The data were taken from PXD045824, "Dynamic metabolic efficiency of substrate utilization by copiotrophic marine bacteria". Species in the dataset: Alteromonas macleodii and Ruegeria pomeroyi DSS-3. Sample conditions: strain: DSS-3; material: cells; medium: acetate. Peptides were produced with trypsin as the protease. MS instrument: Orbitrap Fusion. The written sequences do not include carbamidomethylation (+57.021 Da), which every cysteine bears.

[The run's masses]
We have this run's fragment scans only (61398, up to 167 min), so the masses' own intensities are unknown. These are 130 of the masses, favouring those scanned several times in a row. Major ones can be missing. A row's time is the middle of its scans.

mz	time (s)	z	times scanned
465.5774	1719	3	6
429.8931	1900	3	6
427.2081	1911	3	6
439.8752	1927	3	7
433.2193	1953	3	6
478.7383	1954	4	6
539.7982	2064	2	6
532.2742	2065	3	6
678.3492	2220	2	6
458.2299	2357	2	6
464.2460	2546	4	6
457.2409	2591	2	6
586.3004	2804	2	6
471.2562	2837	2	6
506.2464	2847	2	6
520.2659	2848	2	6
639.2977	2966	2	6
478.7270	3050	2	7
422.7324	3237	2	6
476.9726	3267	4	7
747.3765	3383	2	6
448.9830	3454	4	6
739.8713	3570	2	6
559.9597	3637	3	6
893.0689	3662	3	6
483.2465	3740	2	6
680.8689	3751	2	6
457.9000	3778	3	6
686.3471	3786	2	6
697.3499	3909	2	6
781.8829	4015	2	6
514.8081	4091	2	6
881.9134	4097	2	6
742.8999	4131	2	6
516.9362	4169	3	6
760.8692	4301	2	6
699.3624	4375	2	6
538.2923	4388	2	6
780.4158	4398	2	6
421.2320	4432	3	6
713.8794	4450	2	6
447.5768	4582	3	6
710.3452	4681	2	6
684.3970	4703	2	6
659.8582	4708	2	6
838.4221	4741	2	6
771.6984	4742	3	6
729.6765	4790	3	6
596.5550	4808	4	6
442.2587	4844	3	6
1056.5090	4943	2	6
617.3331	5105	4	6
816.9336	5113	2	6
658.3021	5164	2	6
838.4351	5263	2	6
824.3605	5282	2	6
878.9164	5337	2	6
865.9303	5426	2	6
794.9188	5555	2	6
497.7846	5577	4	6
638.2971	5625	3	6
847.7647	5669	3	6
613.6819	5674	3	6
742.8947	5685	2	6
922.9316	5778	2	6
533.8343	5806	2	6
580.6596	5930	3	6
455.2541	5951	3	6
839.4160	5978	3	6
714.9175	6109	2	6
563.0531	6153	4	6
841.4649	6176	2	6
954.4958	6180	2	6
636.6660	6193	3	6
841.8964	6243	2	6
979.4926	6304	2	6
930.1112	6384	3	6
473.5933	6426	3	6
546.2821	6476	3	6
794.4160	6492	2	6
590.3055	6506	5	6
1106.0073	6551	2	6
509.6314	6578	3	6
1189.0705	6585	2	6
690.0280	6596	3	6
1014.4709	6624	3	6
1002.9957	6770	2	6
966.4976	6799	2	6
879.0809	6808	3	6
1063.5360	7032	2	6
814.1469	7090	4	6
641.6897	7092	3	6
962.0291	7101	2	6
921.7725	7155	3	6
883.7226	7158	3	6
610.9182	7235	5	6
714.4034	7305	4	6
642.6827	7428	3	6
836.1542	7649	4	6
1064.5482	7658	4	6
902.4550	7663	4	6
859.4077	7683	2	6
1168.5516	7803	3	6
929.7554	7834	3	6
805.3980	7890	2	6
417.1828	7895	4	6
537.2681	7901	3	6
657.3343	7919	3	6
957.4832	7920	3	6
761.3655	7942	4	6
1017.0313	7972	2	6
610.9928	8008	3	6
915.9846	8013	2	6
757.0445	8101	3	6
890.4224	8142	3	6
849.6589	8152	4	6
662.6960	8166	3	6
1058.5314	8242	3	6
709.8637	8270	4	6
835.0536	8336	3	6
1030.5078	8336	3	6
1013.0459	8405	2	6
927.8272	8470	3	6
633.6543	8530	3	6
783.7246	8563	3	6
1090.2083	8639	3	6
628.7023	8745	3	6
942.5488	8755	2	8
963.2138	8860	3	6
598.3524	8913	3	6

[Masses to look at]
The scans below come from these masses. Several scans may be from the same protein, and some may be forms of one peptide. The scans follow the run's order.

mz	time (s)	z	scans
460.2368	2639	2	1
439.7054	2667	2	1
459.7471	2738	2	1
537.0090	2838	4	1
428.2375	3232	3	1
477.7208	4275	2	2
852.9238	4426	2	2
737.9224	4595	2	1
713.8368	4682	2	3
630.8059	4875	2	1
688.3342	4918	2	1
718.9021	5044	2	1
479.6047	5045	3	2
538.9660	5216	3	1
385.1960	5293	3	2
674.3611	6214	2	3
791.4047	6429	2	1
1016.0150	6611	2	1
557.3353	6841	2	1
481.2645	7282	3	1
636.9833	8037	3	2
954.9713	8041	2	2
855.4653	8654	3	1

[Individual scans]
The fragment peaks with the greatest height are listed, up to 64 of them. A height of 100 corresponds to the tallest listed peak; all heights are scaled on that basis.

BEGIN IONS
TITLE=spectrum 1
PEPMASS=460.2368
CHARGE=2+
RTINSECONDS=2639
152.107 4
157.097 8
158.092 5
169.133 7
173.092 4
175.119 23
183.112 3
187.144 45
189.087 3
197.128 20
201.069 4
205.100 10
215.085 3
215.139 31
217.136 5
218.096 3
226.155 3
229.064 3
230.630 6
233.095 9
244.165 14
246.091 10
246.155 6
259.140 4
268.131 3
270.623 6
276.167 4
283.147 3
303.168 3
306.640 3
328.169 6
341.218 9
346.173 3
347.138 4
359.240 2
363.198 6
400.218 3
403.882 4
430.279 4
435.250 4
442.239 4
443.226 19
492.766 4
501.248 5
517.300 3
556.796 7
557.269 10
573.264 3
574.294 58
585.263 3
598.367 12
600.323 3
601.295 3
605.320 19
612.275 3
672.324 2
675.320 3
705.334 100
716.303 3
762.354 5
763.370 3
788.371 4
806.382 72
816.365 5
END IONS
First choice: ITMNPSTR
Probability correct: 0.99
Runners-up: nothing close
Annotation:
705.33 → y6
806.38 → y7
574.29 → y5
187.14 → a2
215.14 → b2
175.12 → y1
197.13 → b2-H2O
443.23 → y4-NH3
205.10 → internal TM-CO
246.09 → internal MN
233.10 → internal TM
363.20 → y3
328.17 → b3-H2O
230.63 → y4(2+)
158.09 → y1-NH3
788.37 → y7-H2O
259.14 → y2-NH3
442.24 → y4-H2O
276.17 → y2
347.14 → internal TMN
218.10 → internal MN-CO
215.09 → internal TM-H2O
189.09 → internal ST

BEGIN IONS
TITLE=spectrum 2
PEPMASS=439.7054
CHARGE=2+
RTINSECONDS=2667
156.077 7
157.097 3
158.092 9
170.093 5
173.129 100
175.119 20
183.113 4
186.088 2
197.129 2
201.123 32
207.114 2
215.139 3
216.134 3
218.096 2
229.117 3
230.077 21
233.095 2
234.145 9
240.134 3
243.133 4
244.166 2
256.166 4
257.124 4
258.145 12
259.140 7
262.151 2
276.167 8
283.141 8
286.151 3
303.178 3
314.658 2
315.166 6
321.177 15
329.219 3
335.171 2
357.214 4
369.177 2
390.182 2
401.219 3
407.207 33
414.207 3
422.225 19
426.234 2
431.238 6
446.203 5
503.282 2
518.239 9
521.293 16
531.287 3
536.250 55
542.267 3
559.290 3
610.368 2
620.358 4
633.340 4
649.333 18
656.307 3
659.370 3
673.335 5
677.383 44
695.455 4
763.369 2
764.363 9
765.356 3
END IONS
First choice: GGDLEMTR
Probability correct: 0.99
Runners-up: nothing close
Annotation:
536.25 → y4
407.21 → y3
230.08 → b3
175.12 → y1
649.33 → y5
764.36 → y6
518.24 → y4-H2O
158.09 → y1-NH3
276.17 → y2
259.14 → y2-NH3
390.18 → y3-NH3
Likely also present: SLGVVTSSK, charge 2, m/z 439.25; its peaks: b2 201.12, y2 234.15, b3 258.15, y3 321.18, b4 357.21, y4 422.23, y5 521.29, y6 620.36, y7 677.38

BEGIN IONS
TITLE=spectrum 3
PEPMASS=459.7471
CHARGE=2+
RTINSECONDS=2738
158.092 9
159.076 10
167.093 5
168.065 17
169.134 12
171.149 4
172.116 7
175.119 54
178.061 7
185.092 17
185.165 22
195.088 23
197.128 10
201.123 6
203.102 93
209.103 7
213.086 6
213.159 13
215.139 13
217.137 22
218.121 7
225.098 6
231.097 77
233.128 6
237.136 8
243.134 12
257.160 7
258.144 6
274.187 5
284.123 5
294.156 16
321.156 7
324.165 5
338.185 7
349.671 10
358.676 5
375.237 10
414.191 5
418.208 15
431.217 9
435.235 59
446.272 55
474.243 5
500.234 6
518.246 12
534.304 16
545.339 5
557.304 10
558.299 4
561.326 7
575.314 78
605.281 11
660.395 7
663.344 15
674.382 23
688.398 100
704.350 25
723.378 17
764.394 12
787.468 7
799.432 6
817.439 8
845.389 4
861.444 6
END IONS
First choice: TEIEATVR
Probability correct: 0.99
Runners-up: nothing close
Annotation:
688.40 → y6
203.10 → a2
575.31 → y5
231.10 → b2
446.27 → y4
175.12 → y1
215.14 → internal EI-CO
243.13 → internal EI
557.30 → y5-H2O
375.24 → y3
158.09 → y1-NH3
817.44 → y7
257.16 → y2-NH3
213.09 → b2-H2O
201.12 → internal TV
799.43 → y7-H2O
274.19 → y2
Likely also present: GHVHSPTEVPYR, charge 3, m/z 460.23; its peaks: b2 195.09, b3 294.16, b4 431.22, y3 435.24, b5 518.25, y4 534.30, y5 663.34, y6 764.39, b8 845.39, y7 861.44

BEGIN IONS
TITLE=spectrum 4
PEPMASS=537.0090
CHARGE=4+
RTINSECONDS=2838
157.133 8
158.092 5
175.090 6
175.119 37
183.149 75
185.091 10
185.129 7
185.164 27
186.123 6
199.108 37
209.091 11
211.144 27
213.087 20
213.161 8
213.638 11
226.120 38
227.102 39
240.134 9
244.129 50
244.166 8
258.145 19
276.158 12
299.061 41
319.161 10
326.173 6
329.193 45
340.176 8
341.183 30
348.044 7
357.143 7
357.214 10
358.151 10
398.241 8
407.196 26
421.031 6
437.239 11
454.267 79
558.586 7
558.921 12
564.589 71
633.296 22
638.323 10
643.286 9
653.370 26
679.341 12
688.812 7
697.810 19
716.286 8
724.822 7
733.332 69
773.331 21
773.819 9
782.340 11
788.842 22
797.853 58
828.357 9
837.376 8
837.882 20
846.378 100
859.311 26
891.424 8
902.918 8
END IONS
First choice: unassigned

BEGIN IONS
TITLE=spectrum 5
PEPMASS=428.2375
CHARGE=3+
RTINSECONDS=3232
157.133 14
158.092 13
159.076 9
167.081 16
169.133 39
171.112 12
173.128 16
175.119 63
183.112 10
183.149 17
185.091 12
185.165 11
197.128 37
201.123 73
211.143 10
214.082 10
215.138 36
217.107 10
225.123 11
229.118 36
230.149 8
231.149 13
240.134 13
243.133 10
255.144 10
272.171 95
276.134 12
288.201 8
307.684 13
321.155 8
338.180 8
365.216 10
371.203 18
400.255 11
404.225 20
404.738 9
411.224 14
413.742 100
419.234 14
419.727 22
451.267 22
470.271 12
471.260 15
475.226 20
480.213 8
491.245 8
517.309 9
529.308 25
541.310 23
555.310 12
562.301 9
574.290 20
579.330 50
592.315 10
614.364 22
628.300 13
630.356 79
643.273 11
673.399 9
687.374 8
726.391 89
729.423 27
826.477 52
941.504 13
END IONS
First choice: VEIDPVTKEPR
Probability correct: 0.99
Runners-up: nothing close
Annotation:
413.74 → y7(2+)
272.17 → y2
630.36 → y5
201.12 → a2
175.12 → y1
826.48 → y7
169.13 → internal PV-CO
197.13 → internal PV
215.14 → internal EI-CO
229.12 → b2
729.42 → y6
529.31 → y4
471.26 → y8(2+)
941.50 → y8
158.09 → y1-NH3
555.31 → internal PVTKE
225.12 → internal EI-H2O
592.32 → y10(2+)
255.14 → y2-NH3
243.13 → internal EI
365.22 → y6(2+)
404.74 → y7-H2O(2+)
230.15 → internal TK

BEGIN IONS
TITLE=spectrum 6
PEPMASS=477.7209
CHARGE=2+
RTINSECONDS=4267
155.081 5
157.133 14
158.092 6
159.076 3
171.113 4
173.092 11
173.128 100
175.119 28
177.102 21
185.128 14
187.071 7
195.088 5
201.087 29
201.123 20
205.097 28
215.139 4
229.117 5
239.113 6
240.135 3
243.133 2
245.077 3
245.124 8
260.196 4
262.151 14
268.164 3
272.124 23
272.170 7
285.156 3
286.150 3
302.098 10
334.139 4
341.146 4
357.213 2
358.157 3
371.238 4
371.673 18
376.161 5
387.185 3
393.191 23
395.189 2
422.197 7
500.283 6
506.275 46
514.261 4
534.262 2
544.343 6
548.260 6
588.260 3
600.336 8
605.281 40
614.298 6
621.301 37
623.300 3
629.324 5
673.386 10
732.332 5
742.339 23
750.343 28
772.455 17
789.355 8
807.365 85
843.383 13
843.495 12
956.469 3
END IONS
First choice: FGEDLMSR
Probability correct: 0.99
Runners-up: nothing close
Annotation:
807.37 → y7
506.28 → y4
621.30 → y5
750.34 → y6
175.12 → y1
205.10 → b2
393.19 → y3
177.10 → a2
262.15 → y2
302.10 → internal GED
245.12 → y2-NH3
789.36 → y7-H2O
187.07 → internal GE
158.09 → y1-NH3
732.33 → y6-H2O
376.16 → y3-NH3
229.12 → internal DL
334.14 → b3
245.08 → internal ED
159.08 → internal GE-CO
Likely also present: SIAEALTHGGMANR, charge 3, m/z 476.57; its peaks: b2 201.12, y5 548.26, y6 605.28, y7 742.34, y8 843.38, y9 956.47

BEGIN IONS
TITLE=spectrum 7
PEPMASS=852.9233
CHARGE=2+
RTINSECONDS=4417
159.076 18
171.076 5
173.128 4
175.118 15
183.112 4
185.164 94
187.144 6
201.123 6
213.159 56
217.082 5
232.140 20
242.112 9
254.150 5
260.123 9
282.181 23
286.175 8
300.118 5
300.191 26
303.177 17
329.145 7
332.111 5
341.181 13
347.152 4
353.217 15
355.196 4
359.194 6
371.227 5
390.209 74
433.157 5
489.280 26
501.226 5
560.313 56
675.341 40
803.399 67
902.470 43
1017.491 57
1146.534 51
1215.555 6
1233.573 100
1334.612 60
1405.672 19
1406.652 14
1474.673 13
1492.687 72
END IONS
First choice: VISATSEDVQDAVSAGR
Probability correct: 0.99
Runners-up: nothing close
Annotation:
1233.57 → y12
185.16 → a2
390.21 → y4
1492.69 → y15
803.40 → y8
1334.61 → y13
1017.49 → y10
560.31 → y6
213.16 → b2
1146.53 → y11
902.47 → y9
675.34 → y7
300.19 → b3
489.28 → y5
282.18 → b3-H2O
232.14 → y2
159.08 → internal SA
303.18 → y3
353.22 → b4-H2O
175.12 → y1
1474.67 → y15-H2O
260.12 → internal SAT
242.11 → internal SAT-H2O
201.12 → internal IS
1215.56 → y12-H2O
433.16 → internal TSED
371.23 → b4
217.08 → internal SE
332.11 → internal SED
173.13 → internal IS-CO
183.11 → internal IS-H2O

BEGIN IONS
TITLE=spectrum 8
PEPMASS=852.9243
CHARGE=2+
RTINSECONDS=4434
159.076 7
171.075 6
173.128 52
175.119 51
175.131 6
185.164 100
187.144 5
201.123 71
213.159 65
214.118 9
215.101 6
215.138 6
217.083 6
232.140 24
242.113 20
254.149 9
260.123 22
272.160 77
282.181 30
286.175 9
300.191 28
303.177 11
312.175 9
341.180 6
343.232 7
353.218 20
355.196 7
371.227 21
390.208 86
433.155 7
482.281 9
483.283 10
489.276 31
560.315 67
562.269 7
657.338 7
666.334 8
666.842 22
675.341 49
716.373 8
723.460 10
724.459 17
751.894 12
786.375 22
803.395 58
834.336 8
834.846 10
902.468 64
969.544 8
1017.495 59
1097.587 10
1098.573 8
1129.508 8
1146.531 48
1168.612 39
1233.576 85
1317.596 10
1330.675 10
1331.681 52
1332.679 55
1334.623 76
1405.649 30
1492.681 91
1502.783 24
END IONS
The same precursor as scan 7 and at about the same time. Recurring here: that scan's y7, y8, y9, y10, y11, y12, y13 and y15.
First choice: VISATSEDVQDAVSAGR
Probability correct: 0.99
Runners-up: nothing close
Annotation:
185.16 → a2
1492.68 → y15
390.21 → y4
1233.58 → y12
272.16 → internal ISA
1334.62 → y13
201.12 → internal IS
560.32 → y6
213.16 → b2
902.47 → y9
1017.50 → y10
803.40 → y8
173.13 → internal IS-CO
175.12 → y1
675.34 → y7
1146.53 → y11
489.28 → y5
282.18 → b3-H2O
1405.65 → y14
300.19 → b3
232.14 → y2
260.12 → internal SAT
786.38 → y8-NH3
371.23 → b4
353.22 → b4-H2O
242.11 → internal SAT-H2O
303.18 → y3
1317.60 → y13-NH3
254.15 → internal ISA-H2O
1129.51 → y11-NH3
343.23 → a4
159.08 → internal SA
433.16 → internal TSED
657.34 → y7-H2O
217.08 → internal SE
215.10 → internal DV

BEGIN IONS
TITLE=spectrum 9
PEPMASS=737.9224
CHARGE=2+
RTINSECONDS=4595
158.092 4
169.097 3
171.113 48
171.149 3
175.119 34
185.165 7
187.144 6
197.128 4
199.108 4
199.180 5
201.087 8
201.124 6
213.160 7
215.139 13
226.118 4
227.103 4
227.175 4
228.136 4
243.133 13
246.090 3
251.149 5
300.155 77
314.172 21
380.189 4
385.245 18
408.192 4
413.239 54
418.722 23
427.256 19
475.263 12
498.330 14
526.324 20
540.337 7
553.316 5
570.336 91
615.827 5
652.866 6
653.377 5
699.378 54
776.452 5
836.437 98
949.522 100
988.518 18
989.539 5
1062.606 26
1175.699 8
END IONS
First choice: VAELILHEPQAVR
Probability correct: 0.99
Runners-up: nothing close
Annotation:
949.52 → y8
836.44 → y7
570.34 → y5
300.16 → b3
413.24 → b4
699.38 → y6
171.11 → b2
175.12 → y1
1062.61 → y9
418.72 → y7(2+)
314.17 → internal AEL
526.32 → b5
427.26 → internal AELI
385.25 → a4
498.33 → a5
243.13 → internal EL
215.14 → internal EL-CO
475.26 → y8(2+)
201.09 → internal AE
1175.70 → y10
652.87 → y11(2+)
251.15 → internal LH
199.18 → internal LI-CO
226.12 → internal PQ
227.18 → internal LI
158.09 → y1-NH3
227.10 → internal EP
199.11 → internal EP-CO

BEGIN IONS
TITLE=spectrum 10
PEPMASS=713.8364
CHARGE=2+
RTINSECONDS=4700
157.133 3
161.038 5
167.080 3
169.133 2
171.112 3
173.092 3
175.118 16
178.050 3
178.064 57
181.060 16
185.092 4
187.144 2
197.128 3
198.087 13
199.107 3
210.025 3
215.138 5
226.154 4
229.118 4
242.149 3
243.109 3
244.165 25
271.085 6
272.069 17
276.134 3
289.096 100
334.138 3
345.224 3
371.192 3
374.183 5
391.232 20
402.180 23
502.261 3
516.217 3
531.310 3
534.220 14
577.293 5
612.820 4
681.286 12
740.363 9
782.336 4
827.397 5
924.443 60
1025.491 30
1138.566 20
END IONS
First choice: CQITPSYGEFPK
Probability correct: 0.99
Runners-up: nothing close
Annotation:
289.10 → b2
924.44 → y8
1025.49 → y9
244.17 → y2
402.18 → b3
1138.57 → y10
391.23 → y3
272.07 → b2-NH3
534.22 → internal PSYGE
681.29 → internal PSYGEF
740.36 → y6
271.09 → b2-H2O
374.18 → a3
577.29 → y5
827.40 → y7
215.14 → internal IT
185.09 → internal PS
226.15 → y2-H2O
199.11 → internal TP
502.26 → y4-H2O
171.11 → internal TP-CO
197.13 → internal IT-H2O
334.14 → internal GEF
167.08 → internal PS-H2O
242.15 → internal QI
187.14 → internal IT-CO

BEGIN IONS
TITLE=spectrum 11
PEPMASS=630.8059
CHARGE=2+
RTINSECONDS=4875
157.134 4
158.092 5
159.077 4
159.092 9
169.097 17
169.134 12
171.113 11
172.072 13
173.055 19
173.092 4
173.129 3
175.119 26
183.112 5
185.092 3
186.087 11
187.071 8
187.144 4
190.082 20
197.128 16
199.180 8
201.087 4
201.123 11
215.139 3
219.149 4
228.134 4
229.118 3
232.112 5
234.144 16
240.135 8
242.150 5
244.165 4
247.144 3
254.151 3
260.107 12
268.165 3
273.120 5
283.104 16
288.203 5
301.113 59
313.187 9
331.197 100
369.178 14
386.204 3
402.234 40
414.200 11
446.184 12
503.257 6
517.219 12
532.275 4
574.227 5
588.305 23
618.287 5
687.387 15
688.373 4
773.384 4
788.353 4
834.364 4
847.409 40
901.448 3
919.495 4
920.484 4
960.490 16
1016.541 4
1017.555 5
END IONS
First choice: N[Deamidated]GQICVWAPSK
Probability correct: 0.98
Runners-up: nothing close
Annotation:
331.20 → y3
301.11 → b3
847.41 → y7
402.23 → y4
173.06 → b2
169.10 → internal AP
283.10 → b3-H2O
234.14 → y2
960.49 → y8
687.39 → y6
517.22 → internal CVWA
260.11 → internal CV
446.18 → internal CVW
414.20 → b4
186.09 → internal GQ
313.19 → y3-H2O
159.09 → W immonium
232.11 → internal CV-CO
158.09 → internal GQ-CO
242.15 → internal QI
273.12 → a3
574.23 → b5
185.09 → internal PS
386.20 → a4

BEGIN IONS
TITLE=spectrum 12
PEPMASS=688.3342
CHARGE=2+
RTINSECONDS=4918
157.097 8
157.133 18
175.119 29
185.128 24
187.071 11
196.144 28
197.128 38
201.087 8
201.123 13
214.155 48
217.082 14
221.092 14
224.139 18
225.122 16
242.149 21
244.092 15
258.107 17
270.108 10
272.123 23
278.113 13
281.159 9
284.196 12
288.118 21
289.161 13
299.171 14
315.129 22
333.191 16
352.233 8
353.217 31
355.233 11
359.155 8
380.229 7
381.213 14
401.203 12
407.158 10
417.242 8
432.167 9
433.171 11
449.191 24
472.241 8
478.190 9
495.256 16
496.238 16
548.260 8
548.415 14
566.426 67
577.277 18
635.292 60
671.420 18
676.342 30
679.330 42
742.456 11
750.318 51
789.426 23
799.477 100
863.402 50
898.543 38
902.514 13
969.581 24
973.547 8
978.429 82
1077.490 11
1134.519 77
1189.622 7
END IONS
First choice: QLGVDLDSVCGGR
Probability correct: 0.99
Runners-up: nothing close
Annotation:
978.43 → y9
1134.52 → y11
635.29 → y6
750.32 → y7
863.40 → y8
214.16 → a2
679.33 → parent-H2O(2+)
175.12 → y1
449.19 → y4
272.12 → internal GVD
242.15 → b2
224.14 → b2-H2O
496.24 → b5-NH3
225.12 → b2-NH3
495.26 → b5-H2O
299.17 → b3
381.21 → b4-NH3
289.16 → y3
1077.49 → y10
432.17 → y4-NH3
281.16 → b3-H2O
548.26 → y5
157.10 → internal GV
380.23 → b4-H2O
Likely also present: LATDALIVCNGVK, charge 2, m/z 687.38; its peaks: b2 185.13, b4 401.20, y4 417.24, b5 472.24, y5 577.28, y6 676.34, y7 789.43, y8 902.51, y9 973.55, y11 1189.62

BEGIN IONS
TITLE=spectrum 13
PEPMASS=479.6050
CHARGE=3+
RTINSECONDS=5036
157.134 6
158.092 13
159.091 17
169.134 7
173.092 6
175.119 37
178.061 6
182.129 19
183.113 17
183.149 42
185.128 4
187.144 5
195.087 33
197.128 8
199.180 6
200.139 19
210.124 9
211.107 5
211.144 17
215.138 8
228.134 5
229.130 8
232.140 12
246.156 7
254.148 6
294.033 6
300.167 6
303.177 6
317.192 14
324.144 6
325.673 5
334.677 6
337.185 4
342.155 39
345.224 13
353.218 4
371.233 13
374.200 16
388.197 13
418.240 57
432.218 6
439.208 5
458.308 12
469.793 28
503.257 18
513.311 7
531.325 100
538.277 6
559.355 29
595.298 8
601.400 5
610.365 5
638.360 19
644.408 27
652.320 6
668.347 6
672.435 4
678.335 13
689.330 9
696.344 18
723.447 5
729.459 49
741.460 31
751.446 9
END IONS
First choice: GHFPVGTPILTAAR
Probability correct: 0.99
Runners-up: nothing close
Annotation:
531.33 → y5
418.24 → y4
183.15 → internal PI-CO
342.16 → b3
175.12 → y1
195.09 → b2
741.46 → y7
644.41 → y6
696.34 → b7
211.14 → internal PI
317.19 → y3
678.34 → b7-H2O
371.23 → y7(2+)
158.09 → y1-NH3
388.20 → b8-H2O(2+)
229.13 → y2-NH3
215.14 → internal LT
595.30 → b6
197.13 → internal PV
169.13 → internal PV-CO
513.31 → y5-H2O
246.16 → y2
324.14 → b3-H2O
538.28 → b5
300.17 → y3-NH3
173.09 → internal TA
254.15 → internal PVG
668.35 → a7
187.14 → internal LT-CO
723.45 → y7-H2O
439.21 → b4
Likely also present: QVGLTLIGR, charge 2, m/z 478.80; its peaks: b2 228.13, y2 232.14, y3 345.22, y4 458.31, y5 559.36, y6 672.44, y7 729.46

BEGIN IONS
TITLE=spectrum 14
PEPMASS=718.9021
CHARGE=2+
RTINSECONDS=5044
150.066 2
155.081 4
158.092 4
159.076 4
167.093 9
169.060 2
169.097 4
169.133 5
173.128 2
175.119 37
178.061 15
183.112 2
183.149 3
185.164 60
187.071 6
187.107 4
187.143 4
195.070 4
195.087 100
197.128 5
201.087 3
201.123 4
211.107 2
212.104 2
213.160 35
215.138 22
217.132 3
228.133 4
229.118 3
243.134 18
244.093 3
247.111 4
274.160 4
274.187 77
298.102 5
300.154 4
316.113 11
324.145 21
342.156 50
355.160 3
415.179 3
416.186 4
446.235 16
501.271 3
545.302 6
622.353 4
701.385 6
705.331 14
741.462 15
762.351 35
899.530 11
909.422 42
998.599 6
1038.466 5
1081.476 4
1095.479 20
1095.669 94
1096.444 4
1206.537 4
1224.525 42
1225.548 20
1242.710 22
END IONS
Same neutral mass as scan 13, at another charge and at about the same time. The peaks in common include that scan's b2, b3, y1 and y7.
First choice: GHFPVGTPILTAAR
Probability correct: 0.90
Runners-up: nothing close
Annotation:
195.09 → b2
342.16 → b3
175.12 → y1
1242.71 → y12
324.15 → b3-H2O
741.46 → y7
899.53 → y9
167.09 → a2
998.60 → y10
158.09 → y1-NH3
Likely also present: VLEGEFGCVGDVR, charge 2, m/z 718.84; its peaks: b2 213.16, y2 274.19, y4 446.24, y5 545.30, y6 705.33, y7 762.35, y8 909.42, y9 1038.47, y11 1224.53

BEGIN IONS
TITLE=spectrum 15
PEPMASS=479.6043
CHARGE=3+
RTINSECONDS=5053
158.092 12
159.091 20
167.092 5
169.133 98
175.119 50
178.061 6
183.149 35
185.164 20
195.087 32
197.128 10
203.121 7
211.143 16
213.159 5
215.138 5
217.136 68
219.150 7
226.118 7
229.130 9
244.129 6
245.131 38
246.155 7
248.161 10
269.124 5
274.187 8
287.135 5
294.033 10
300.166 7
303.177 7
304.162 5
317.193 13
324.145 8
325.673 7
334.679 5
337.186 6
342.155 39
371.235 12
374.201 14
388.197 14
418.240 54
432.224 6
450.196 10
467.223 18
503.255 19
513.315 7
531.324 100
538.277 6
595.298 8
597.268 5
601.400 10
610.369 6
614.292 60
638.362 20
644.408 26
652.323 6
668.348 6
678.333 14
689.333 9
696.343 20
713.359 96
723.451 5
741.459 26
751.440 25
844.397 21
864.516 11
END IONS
Same neutral mass as scan 14, in a different charge state and at about the same time. The peaks in common include that scan's b2, b3, y1 and y7.
First choice: GHFPVGTPILTAAR
Probability correct: 0.99
Runners-up: nothing close
Annotation:
531.32 → y5
418.24 → y4
175.12 → y1
342.16 → b3
195.09 → b2
644.41 → y6
741.46 → y7
696.34 → b7
678.33 → b7-H2O
388.20 → b8-H2O(2+)
317.19 → y3
371.24 → y7(2+)
158.09 → y1-NH3
229.13 → y2-NH3
595.30 → b6
324.15 → b3-H2O
300.17 → y3-NH3
246.16 → y2
513.32 → y5-H2O
226.12 → internal TAA-H2O
244.13 → internal TAA
668.35 → a7
538.28 → b5
167.09 → a2
723.45 → y7-H2O
Likely also present: LMVFYER, charge 2, m/z 479.25; its peaks: b2 245.13, y2 304.16, y3 467.22, y4 614.29, y5 713.36, y6 844.40

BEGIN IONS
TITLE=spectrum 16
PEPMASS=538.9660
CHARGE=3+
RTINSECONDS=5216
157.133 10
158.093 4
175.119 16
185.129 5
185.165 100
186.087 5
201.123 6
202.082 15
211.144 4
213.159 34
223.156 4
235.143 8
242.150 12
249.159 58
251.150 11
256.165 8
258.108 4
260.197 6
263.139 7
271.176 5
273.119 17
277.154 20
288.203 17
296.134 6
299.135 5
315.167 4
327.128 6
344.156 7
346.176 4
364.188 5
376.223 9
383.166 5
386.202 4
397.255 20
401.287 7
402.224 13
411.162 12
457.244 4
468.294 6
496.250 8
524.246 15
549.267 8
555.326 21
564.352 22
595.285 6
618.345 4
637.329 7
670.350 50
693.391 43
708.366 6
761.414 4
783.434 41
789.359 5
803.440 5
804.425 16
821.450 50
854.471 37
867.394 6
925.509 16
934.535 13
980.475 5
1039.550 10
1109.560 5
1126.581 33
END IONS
First choice: LVYLSNAAIDSAHLK
Probability correct: 0.99
Runners-up: nothing close
Annotation:
185.17 → a2
249.16 → internal YL-CO
670.35 → y6
783.43 → y7
854.47 → y8
213.16 → b2
1126.58 → y11
555.33 → y5
397.26 → y3
277.15 → internal YL
273.12 → internal SNA
925.51 → y9
202.08 → internal SN
411.16 → internal DSAH
251.15 → internal HL
1039.55 → y10
157.13 → internal AI-CO
376.22 → b3
235.14 → internal VY-CO
256.17 → internal AAI
344.16 → internal SNAA
263.14 → internal VY
201.12 → internal LS
260.20 → y2
468.29 → y4
296.13 → internal SAH
185.13 → internal AI
1109.56 → y11-NH3
364.19 → internal YLS
186.09 → internal NA
386.20 → internal LSNA
158.09 → internal NA-CO
315.17 → internal LSN
346.18 → internal YLS-H2O
761.41 → b7
223.16 → internal HL-CO

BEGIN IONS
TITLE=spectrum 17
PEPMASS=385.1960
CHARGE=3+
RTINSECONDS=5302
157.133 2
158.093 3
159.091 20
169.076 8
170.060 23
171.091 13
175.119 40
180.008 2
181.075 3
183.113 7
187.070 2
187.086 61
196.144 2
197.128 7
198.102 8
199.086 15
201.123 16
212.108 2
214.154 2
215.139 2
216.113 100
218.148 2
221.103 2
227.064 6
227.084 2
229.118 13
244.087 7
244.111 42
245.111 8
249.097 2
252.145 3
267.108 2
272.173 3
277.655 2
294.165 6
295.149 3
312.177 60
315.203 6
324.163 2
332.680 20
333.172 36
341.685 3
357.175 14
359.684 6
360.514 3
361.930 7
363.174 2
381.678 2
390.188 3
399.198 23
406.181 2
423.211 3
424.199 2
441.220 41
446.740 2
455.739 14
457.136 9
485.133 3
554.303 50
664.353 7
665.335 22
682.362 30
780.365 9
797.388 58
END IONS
First choice: GWIDQLEHR
Probability correct: 0.99
Runners-up: nothing close
Annotation:
216.11 → a2
312.18 → y2
797.39 → y6
554.30 → y4
244.11 → b2
441.22 → y3
175.12 → y1
333.17 → y5-NH3(2+)
682.36 → y5
399.20 → y6(2+)
665.34 → y5-NH3
159.09 → W immonium
332.68 → y5-H2O(2+)
201.12 → internal ID-CO
357.18 → internal IDQ
455.74 → y7(2+)
229.12 → internal ID
780.37 → y6-NH3
664.35 → y5-H2O
294.17 → y2-H2O
341.69 → y5(2+)
423.21 → y3-H2O
390.19 → y6-H2O(2+)
158.09 → y1-NH3
295.15 → y2-NH3
212.11 → y3-H2O(2+)
249.10 → internal EH-H2O
277.66 → y4(2+)
267.11 → internal EH

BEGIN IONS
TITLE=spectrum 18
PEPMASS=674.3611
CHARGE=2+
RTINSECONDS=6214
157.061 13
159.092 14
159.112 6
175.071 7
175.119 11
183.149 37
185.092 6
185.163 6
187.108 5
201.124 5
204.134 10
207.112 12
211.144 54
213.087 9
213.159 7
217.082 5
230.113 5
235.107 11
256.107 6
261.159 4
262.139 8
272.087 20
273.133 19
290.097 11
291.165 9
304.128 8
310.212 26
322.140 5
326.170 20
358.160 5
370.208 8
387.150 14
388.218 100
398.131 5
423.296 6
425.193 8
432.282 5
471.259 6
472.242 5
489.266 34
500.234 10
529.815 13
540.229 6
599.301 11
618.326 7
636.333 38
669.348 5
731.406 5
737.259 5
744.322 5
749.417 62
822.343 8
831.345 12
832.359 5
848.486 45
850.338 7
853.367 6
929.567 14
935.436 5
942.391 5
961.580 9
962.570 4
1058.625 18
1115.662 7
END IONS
First choice: SSDPLVLFTPSGK
Probability correct: 0.99
Runners-up: nothing close
Annotation:
388.22 → y4
749.42 → y7
211.14 → internal PL
848.49 → y8
636.33 → y6
183.15 → internal PL-CO
489.27 → y5
310.21 → internal PLV
326.17 → internal DPL
272.09 → b3-H2O
1058.63 → y10
387.15 → b4
157.06 → b2-H2O
529.82 → y10(2+)
290.10 → b3
599.30 → b6
204.13 → y2
500.23 → b5
213.09 → internal DP
291.17 → y3
370.21 → y4-H2O
213.16 → internal LV
175.07 → b2
618.33 → y6-H2O
185.09 → internal PS
471.26 → y5-H2O
423.30 → internal PLVL
185.16 → internal LV-CO
472.24 → y5-NH3
187.11 → y2-NH3
731.41 → y7-H2O
261.16 → internal LF

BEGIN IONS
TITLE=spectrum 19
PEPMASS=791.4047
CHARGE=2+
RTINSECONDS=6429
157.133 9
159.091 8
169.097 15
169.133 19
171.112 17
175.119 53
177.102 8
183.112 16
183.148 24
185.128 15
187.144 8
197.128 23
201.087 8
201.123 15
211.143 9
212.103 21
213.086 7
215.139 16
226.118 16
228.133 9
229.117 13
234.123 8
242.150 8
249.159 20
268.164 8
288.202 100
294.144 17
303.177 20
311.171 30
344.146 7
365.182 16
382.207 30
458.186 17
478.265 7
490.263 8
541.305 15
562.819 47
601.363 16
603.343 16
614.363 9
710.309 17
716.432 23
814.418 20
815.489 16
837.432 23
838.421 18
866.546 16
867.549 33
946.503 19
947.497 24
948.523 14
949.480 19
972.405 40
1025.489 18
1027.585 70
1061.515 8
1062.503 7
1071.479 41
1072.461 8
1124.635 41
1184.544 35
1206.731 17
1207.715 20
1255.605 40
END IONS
First choice: LDDNPPDVILSDIR
Probability correct: 0.90
Runners-up: nothing close
Annotation:
288.20 → y2
1027.59 → y9
175.12 → y1
562.82 → y10(2+)
1124.64 → y10
716.43 → y6
458.19 → b4
815.49 → y7
603.34 → y5
201.12 → a2
229.12 → b2
490.26 → y4
344.15 → b3

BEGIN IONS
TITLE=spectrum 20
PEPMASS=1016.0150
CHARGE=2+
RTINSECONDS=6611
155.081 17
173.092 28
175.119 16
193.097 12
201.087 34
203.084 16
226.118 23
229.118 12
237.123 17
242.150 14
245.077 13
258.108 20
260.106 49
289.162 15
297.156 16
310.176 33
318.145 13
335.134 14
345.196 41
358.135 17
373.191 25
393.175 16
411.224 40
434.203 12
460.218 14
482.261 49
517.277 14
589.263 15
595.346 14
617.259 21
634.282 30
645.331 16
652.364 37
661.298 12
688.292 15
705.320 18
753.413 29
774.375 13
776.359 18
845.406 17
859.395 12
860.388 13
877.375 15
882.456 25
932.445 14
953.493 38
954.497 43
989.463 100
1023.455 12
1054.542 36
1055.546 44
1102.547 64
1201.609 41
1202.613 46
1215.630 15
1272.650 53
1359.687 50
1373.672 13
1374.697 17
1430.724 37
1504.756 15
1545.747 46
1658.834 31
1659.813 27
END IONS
First choice: MAGILDASGLIGSAEQTGSPR
Probability correct: 0.99
Runners-up: nothing close
Annotation:
989.46 → y10
1102.55 → y11
1272.65 → y13
1359.69 → y14
260.11 → b3
1545.75 → y16
345.20 → a4
1430.72 → y15
1658.83 → y17
373.19 → b4
845.41 → y8
645.33 → y6
175.12 → y1
203.08 → b2
1215.63 → y12
242.15 → internal AGI
517.28 → y5
932.45 → y9
774.38 → y7
Likely also present: AEGYNVAATYAGNDEAATAFTAETGIATYK, charge 3, m/z 1014.47; its peaks: b2 201.09, b3 258.11, y2 310.18, y3 411.22, y4 482.26, y5 595.35, b6 634.28, y6 652.36, b7 705.32, y7 753.41, b8 776.36, y8 882.46, y9 953.49, y10 1054.54, y11 1201.61

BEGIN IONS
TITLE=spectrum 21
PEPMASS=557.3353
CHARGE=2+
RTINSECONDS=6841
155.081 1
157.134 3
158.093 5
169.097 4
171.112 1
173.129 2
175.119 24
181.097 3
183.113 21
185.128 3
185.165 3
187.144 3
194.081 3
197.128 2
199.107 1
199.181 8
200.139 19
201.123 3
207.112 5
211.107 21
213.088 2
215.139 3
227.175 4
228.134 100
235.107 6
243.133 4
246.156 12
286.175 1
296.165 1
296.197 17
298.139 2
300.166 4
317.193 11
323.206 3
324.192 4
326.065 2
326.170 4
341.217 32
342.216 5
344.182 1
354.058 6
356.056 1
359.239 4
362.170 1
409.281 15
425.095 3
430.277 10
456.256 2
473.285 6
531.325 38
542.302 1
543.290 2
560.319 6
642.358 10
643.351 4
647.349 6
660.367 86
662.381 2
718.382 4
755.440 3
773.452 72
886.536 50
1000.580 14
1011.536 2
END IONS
First choice: LNLLETLAAR
Probability correct: 0.99
Runners-up: nothing close
Annotation:
228.13 → b2
660.37 → y6
773.45 → y7
886.54 → y8
531.33 → y5
341.22 → b3
175.12 → y1
211.11 → b2-NH3
200.14 → a2
1000.58 → y9
246.16 → y2
317.19 → y3
430.28 → y4
642.36 → y6-H2O
199.18 → internal LL-CO
158.09 → y1-NH3
326.17 → internal LET-H2O
324.19 → b3-NH3
227.18 → internal LL
243.13 → internal LE
300.17 → y3-NH3
215.14 → internal TL
157.13 → internal LA-CO
323.21 → b3-H2O
755.44 → y7-H2O
187.14 → internal TL-CO
185.13 → internal LA
197.13 → internal TL-H2O
344.18 → internal LET
286.18 → internal TLA

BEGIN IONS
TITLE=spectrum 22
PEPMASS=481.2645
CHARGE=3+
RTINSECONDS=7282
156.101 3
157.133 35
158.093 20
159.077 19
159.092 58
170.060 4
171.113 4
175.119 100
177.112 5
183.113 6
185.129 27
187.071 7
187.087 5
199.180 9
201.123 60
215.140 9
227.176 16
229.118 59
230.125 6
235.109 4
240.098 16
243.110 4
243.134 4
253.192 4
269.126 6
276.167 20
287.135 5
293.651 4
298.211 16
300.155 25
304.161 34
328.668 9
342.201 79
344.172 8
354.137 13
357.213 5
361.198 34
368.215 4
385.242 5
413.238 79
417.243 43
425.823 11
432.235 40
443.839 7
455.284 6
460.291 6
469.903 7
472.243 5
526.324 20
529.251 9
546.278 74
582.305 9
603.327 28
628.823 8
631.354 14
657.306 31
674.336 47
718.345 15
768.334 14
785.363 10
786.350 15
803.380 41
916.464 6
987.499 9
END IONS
First choice: IDLLAIEQNAWR
Probability correct: 0.99
Runners-up: nothing close
Annotation:
175.12 → y1
342.20 → b3
413.24 → internal DLLA
546.28 → y4
201.12 → a2
229.12 → b2
159.09 → W immonium
674.34 → y5
803.38 → y6
432.24 → y3
157.13 → internal LA-CO
361.20 → y2
657.31 → y5-NH3
185.13 → internal LA
526.32 → b5
158.09 → y1-NH3
298.21 → internal LLA
227.18 → internal LL
786.35 → y6-NH3
785.36 → y6-H2O
529.25 → y4-NH3
199.18 → internal LL-CO
215.14 → internal IE-CO
987.50 → y8
344.17 → y2-NH3
455.28 → b4
916.46 → y7
243.13 → internal IE
243.11 → internal QN
Likely also present: DLKDFTDWLER, charge 3, m/z 479.91; its peaks: y2 304.16, b3 357.21, y3 417.24, b4 472.24, y4 603.33

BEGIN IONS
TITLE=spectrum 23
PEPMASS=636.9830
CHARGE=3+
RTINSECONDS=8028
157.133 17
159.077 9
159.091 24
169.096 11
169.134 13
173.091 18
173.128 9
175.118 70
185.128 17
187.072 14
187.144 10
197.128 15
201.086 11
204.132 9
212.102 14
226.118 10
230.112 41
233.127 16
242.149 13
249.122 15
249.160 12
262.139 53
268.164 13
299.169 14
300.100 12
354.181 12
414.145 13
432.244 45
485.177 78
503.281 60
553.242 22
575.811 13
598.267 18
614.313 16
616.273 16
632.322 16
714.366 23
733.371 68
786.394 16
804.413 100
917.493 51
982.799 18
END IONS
First choice: EGMNALFTQIATEAGIDK
Probability correct: 0.99
Runners-up: nothing close
Annotation:
804.41 → y8
485.18 → b5-H2O
733.37 → y7
503.28 → y5
262.14 → y2
917.49 → y9
432.24 → y4
230.11 → internal TQ
173.09 → internal AT
598.27 → b6-H2O
185.13 → internal AL
157.13 → internal AL-CO
614.31 → y6-H2O
786.39 → y8-H2O
632.32 → y6
616.27 → b6
249.12 → internal FT
187.07 → b2
212.10 → internal TQ-H2O
299.17 → internal NAL
242.15 → internal QI
414.15 → b4-H2O
300.10 → b3-H2O
201.09 → internal EA
159.08 → a2

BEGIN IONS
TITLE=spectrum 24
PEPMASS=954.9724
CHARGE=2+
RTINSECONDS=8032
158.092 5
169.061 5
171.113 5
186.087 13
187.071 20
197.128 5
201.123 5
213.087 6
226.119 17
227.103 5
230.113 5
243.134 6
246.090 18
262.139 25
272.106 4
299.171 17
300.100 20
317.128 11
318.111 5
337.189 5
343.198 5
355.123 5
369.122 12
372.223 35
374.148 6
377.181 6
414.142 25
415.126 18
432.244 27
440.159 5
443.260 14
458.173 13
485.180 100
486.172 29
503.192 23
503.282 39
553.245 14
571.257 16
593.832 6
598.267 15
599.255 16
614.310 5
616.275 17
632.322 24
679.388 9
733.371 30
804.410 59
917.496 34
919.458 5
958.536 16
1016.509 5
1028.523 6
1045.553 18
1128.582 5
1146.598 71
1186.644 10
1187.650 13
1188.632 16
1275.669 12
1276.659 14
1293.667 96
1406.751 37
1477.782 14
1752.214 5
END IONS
The same neutral mass as scan 23, at another charge and at about the same time. The peaks in common include scan 23's b6, y2, y4, y5, y6, y7, y8 and y9.
First choice: EGMNALFTQIATEAGIDK
Probability correct: 0.99
Runners-up: nothing close
Annotation:
485.18 → b5-H2O
1293.67 → y12
1146.60 → y11
804.41 → y8
503.28 → y5
1406.75 → y13
917.50 → y9
733.37 → y7
432.24 → y4
414.14 → b4-H2O
262.14 → y2
632.32 → y6
503.19 → b5
187.07 → b2
300.10 → b3-H2O
415.13 → b4-NH3
1045.55 → y10
246.09 → internal MN
299.17 → internal NAL
616.28 → b6
598.27 → b6-H2O
1477.78 → y14
186.09 → internal NA
317.13 → internal MNA
1028.52 → y10-NH3
374.15 → internal GMNA
377.18 → internal FTQ
614.31 → y6-H2O
169.06 → b2-H2O
318.11 → b3
1128.58 → y11-H2O
158.09 → internal NA-CO
171.11 → internal GI
343.20 → internal TQI
230.11 → internal TQ
Likely also present: VLGHPLPETLEIGAMLETPSLAFAPQK, charge 3, m/z 953.84; its peaks: y3 372.22, y4 443.26, y9 958.54, b11 1186.64

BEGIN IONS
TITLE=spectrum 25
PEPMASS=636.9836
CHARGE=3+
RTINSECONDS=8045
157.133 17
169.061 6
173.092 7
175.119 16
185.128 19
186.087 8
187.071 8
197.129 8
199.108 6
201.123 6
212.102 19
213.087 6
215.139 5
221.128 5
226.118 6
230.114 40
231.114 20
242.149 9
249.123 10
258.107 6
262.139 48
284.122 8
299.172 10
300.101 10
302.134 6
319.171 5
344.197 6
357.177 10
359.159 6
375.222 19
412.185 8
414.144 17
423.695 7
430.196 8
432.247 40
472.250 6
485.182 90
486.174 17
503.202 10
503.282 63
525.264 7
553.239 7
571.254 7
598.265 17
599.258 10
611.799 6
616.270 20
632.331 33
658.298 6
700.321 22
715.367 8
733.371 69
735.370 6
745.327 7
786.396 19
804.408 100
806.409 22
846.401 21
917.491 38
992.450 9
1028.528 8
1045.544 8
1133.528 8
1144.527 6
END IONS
The same neutral mass as scan 24, at another charge and at about the same time. Recurring here: that scan's y2, y4, y5, y6, y7, y8, y9 and y10.
First choice: EGMNALFTQIATEAGIDK
Probability correct: 0.99
Runners-up: nothing close
Annotation:
804.41 → y8
485.18 → b5-H2O
733.37 → y7
503.28 → y5
262.14 → y2
432.25 → y4
230.11 → internal TQ
917.49 → y9
632.33 → y6
231.11 → internal FT-H2O
616.27 → b6
185.13 → internal AL
786.40 → y8-H2O
375.22 → y3
212.10 → internal TQ-H2O
157.13 → internal AL-CO
598.27 → b6-H2O
414.14 → b4-H2O
300.10 → b3-H2O
249.12 → internal FT
357.18 → internal AGID
299.17 → internal NAL
242.15 → internal QI
992.45 → b9
186.09 → internal NA
1028.53 → y10-NH3
1045.54 → y10
187.07 → b2
715.37 → y7-H2O
284.12 → internal ATE-H2O
745.33 → b7-H2O
173.09 → internal AT
302.13 → internal ATE
169.06 → b2-H2O
258.11 → internal EAG
221.13 → internal FT-CO

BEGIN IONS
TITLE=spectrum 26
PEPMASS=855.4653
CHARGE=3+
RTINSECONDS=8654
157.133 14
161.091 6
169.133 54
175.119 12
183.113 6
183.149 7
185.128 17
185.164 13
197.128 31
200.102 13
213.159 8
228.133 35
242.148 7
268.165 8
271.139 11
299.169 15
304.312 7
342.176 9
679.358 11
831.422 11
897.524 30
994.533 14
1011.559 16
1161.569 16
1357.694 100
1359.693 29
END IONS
First choice: IAMQLLNLNPVPVAWEETLDGLK
Probability correct: 0.60
Runners-up: nothing close
Annotation:
1357.69 → y12
169.13 → internal PV-CO
228.13 → internal LN
197.13 → internal PV
897.52 → b8
185.13 → b2
1161.57 → y10
1011.56 → b9
157.13 → a2
994.53 → b9-NH3
679.36 → y12(2+)
342.18 → internal NLN
268.17 → internal PVA
242.15 → internal QL

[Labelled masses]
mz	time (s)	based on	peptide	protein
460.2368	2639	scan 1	ITMNPSTR	Iron-sulfur cluster-binding protein (Q5LRT3)
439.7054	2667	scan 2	GGDLEMTR	Iron-sulfur cluster-binding protein (Q5LRT3)
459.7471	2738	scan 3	TEIEATVR	Iron-sulfur cluster-binding protein (Q5LRT3)
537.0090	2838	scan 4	unknown	-
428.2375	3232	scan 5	VEIDPVTKEPR	Iron-sulfur cluster-binding protein (Q5LRT3)
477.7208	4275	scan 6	FGEDLMSR	Iron-sulfur cluster-binding protein (Q5LRT3)
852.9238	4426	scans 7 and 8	VISATSEDVQDAVSAGR	dctD-2
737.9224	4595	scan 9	VAELILHEPQAVR	dihydroneopterin aldolase (Q5LTQ1)
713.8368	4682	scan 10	CQITPSYGEFPK	Iron-sulfur cluster-binding protein (Q5LRT3)
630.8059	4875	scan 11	N[Deamidated]GQICVWAPSK	dihydroneopterin aldolase (Q5LTQ1)
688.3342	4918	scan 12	QLGVDLDSVCGGR	Iron-sulfur cluster-binding protein (Q5LRT3)
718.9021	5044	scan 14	GHFPVGTPILTAAR	Iron-sulfur cluster-binding protein (Q5LRT3)
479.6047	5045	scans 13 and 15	GHFPVGTPILTAAR	Iron-sulfur cluster-binding protein (Q5LRT3)
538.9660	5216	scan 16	LVYLSNAAIDSAHLK	dihydroneopterin aldolase (Q5LTQ1)
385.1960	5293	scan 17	GWIDQLEHR	dihydroneopterin aldolase (Q5LTQ1)
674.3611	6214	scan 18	SSDPLVLFTPSGK	Iron-sulfur cluster-binding protein (Q5LRT3)
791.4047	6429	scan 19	LDDNPPDVILSDIR	dctD-2
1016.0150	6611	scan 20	MAGILDASGLIGSAEQTGSPR	Iron-sulfur cluster-binding protein (Q5LRT3)
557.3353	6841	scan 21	LNLLETLAAR	dihydroneopterin aldolase (Q5LTQ1)
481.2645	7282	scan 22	IDLLAIEQNAWR	dihydroneopterin aldolase (Q5LTQ1)
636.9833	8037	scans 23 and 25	EGMNALFTQIATEAGIDK	Iron-sulfur cluster-binding protein (Q5LRT3)
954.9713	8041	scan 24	EGMNALFTQIATEAGIDK	Iron-sulfur cluster-binding protein (Q5LRT3)
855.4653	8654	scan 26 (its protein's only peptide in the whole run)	IAMQLLNLNPVPVAWEETLDGLK (uncertain)	iseK, if the peptide is right (rests on one peptide)

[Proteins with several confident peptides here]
- Scans 1, 2, 3, 5, 6, 10, 12, 13, 14, 15, 18, 20, 23, 24 and 25: 11 peptides of Iron-sulfur cluster-binding protein (SPO2041, Q5LRT3). These scans cover residues 2-14, 16-42, 48-59, 125-132, 251-258, 267-274, 278-295, 430-440, 481-501 and 611-618 of its 679 residues.
- Scans 7, 8 and 19: 2 peptides of C4-dicarboxylate transport transcriptional regulatory protein DctD (dctD-2, Q5LKZ2). These scans cover residues 46-59 and 275-291 of its 446 residues.
- Scans 9, 11, 16, 17, 21 and 22: 6 peptides of dihydroneopterin aldolase (SPO1362, Q5LTQ1). These scans cover residues 93-115, 155-178, 205-216 and 239-249 of its 306 residues.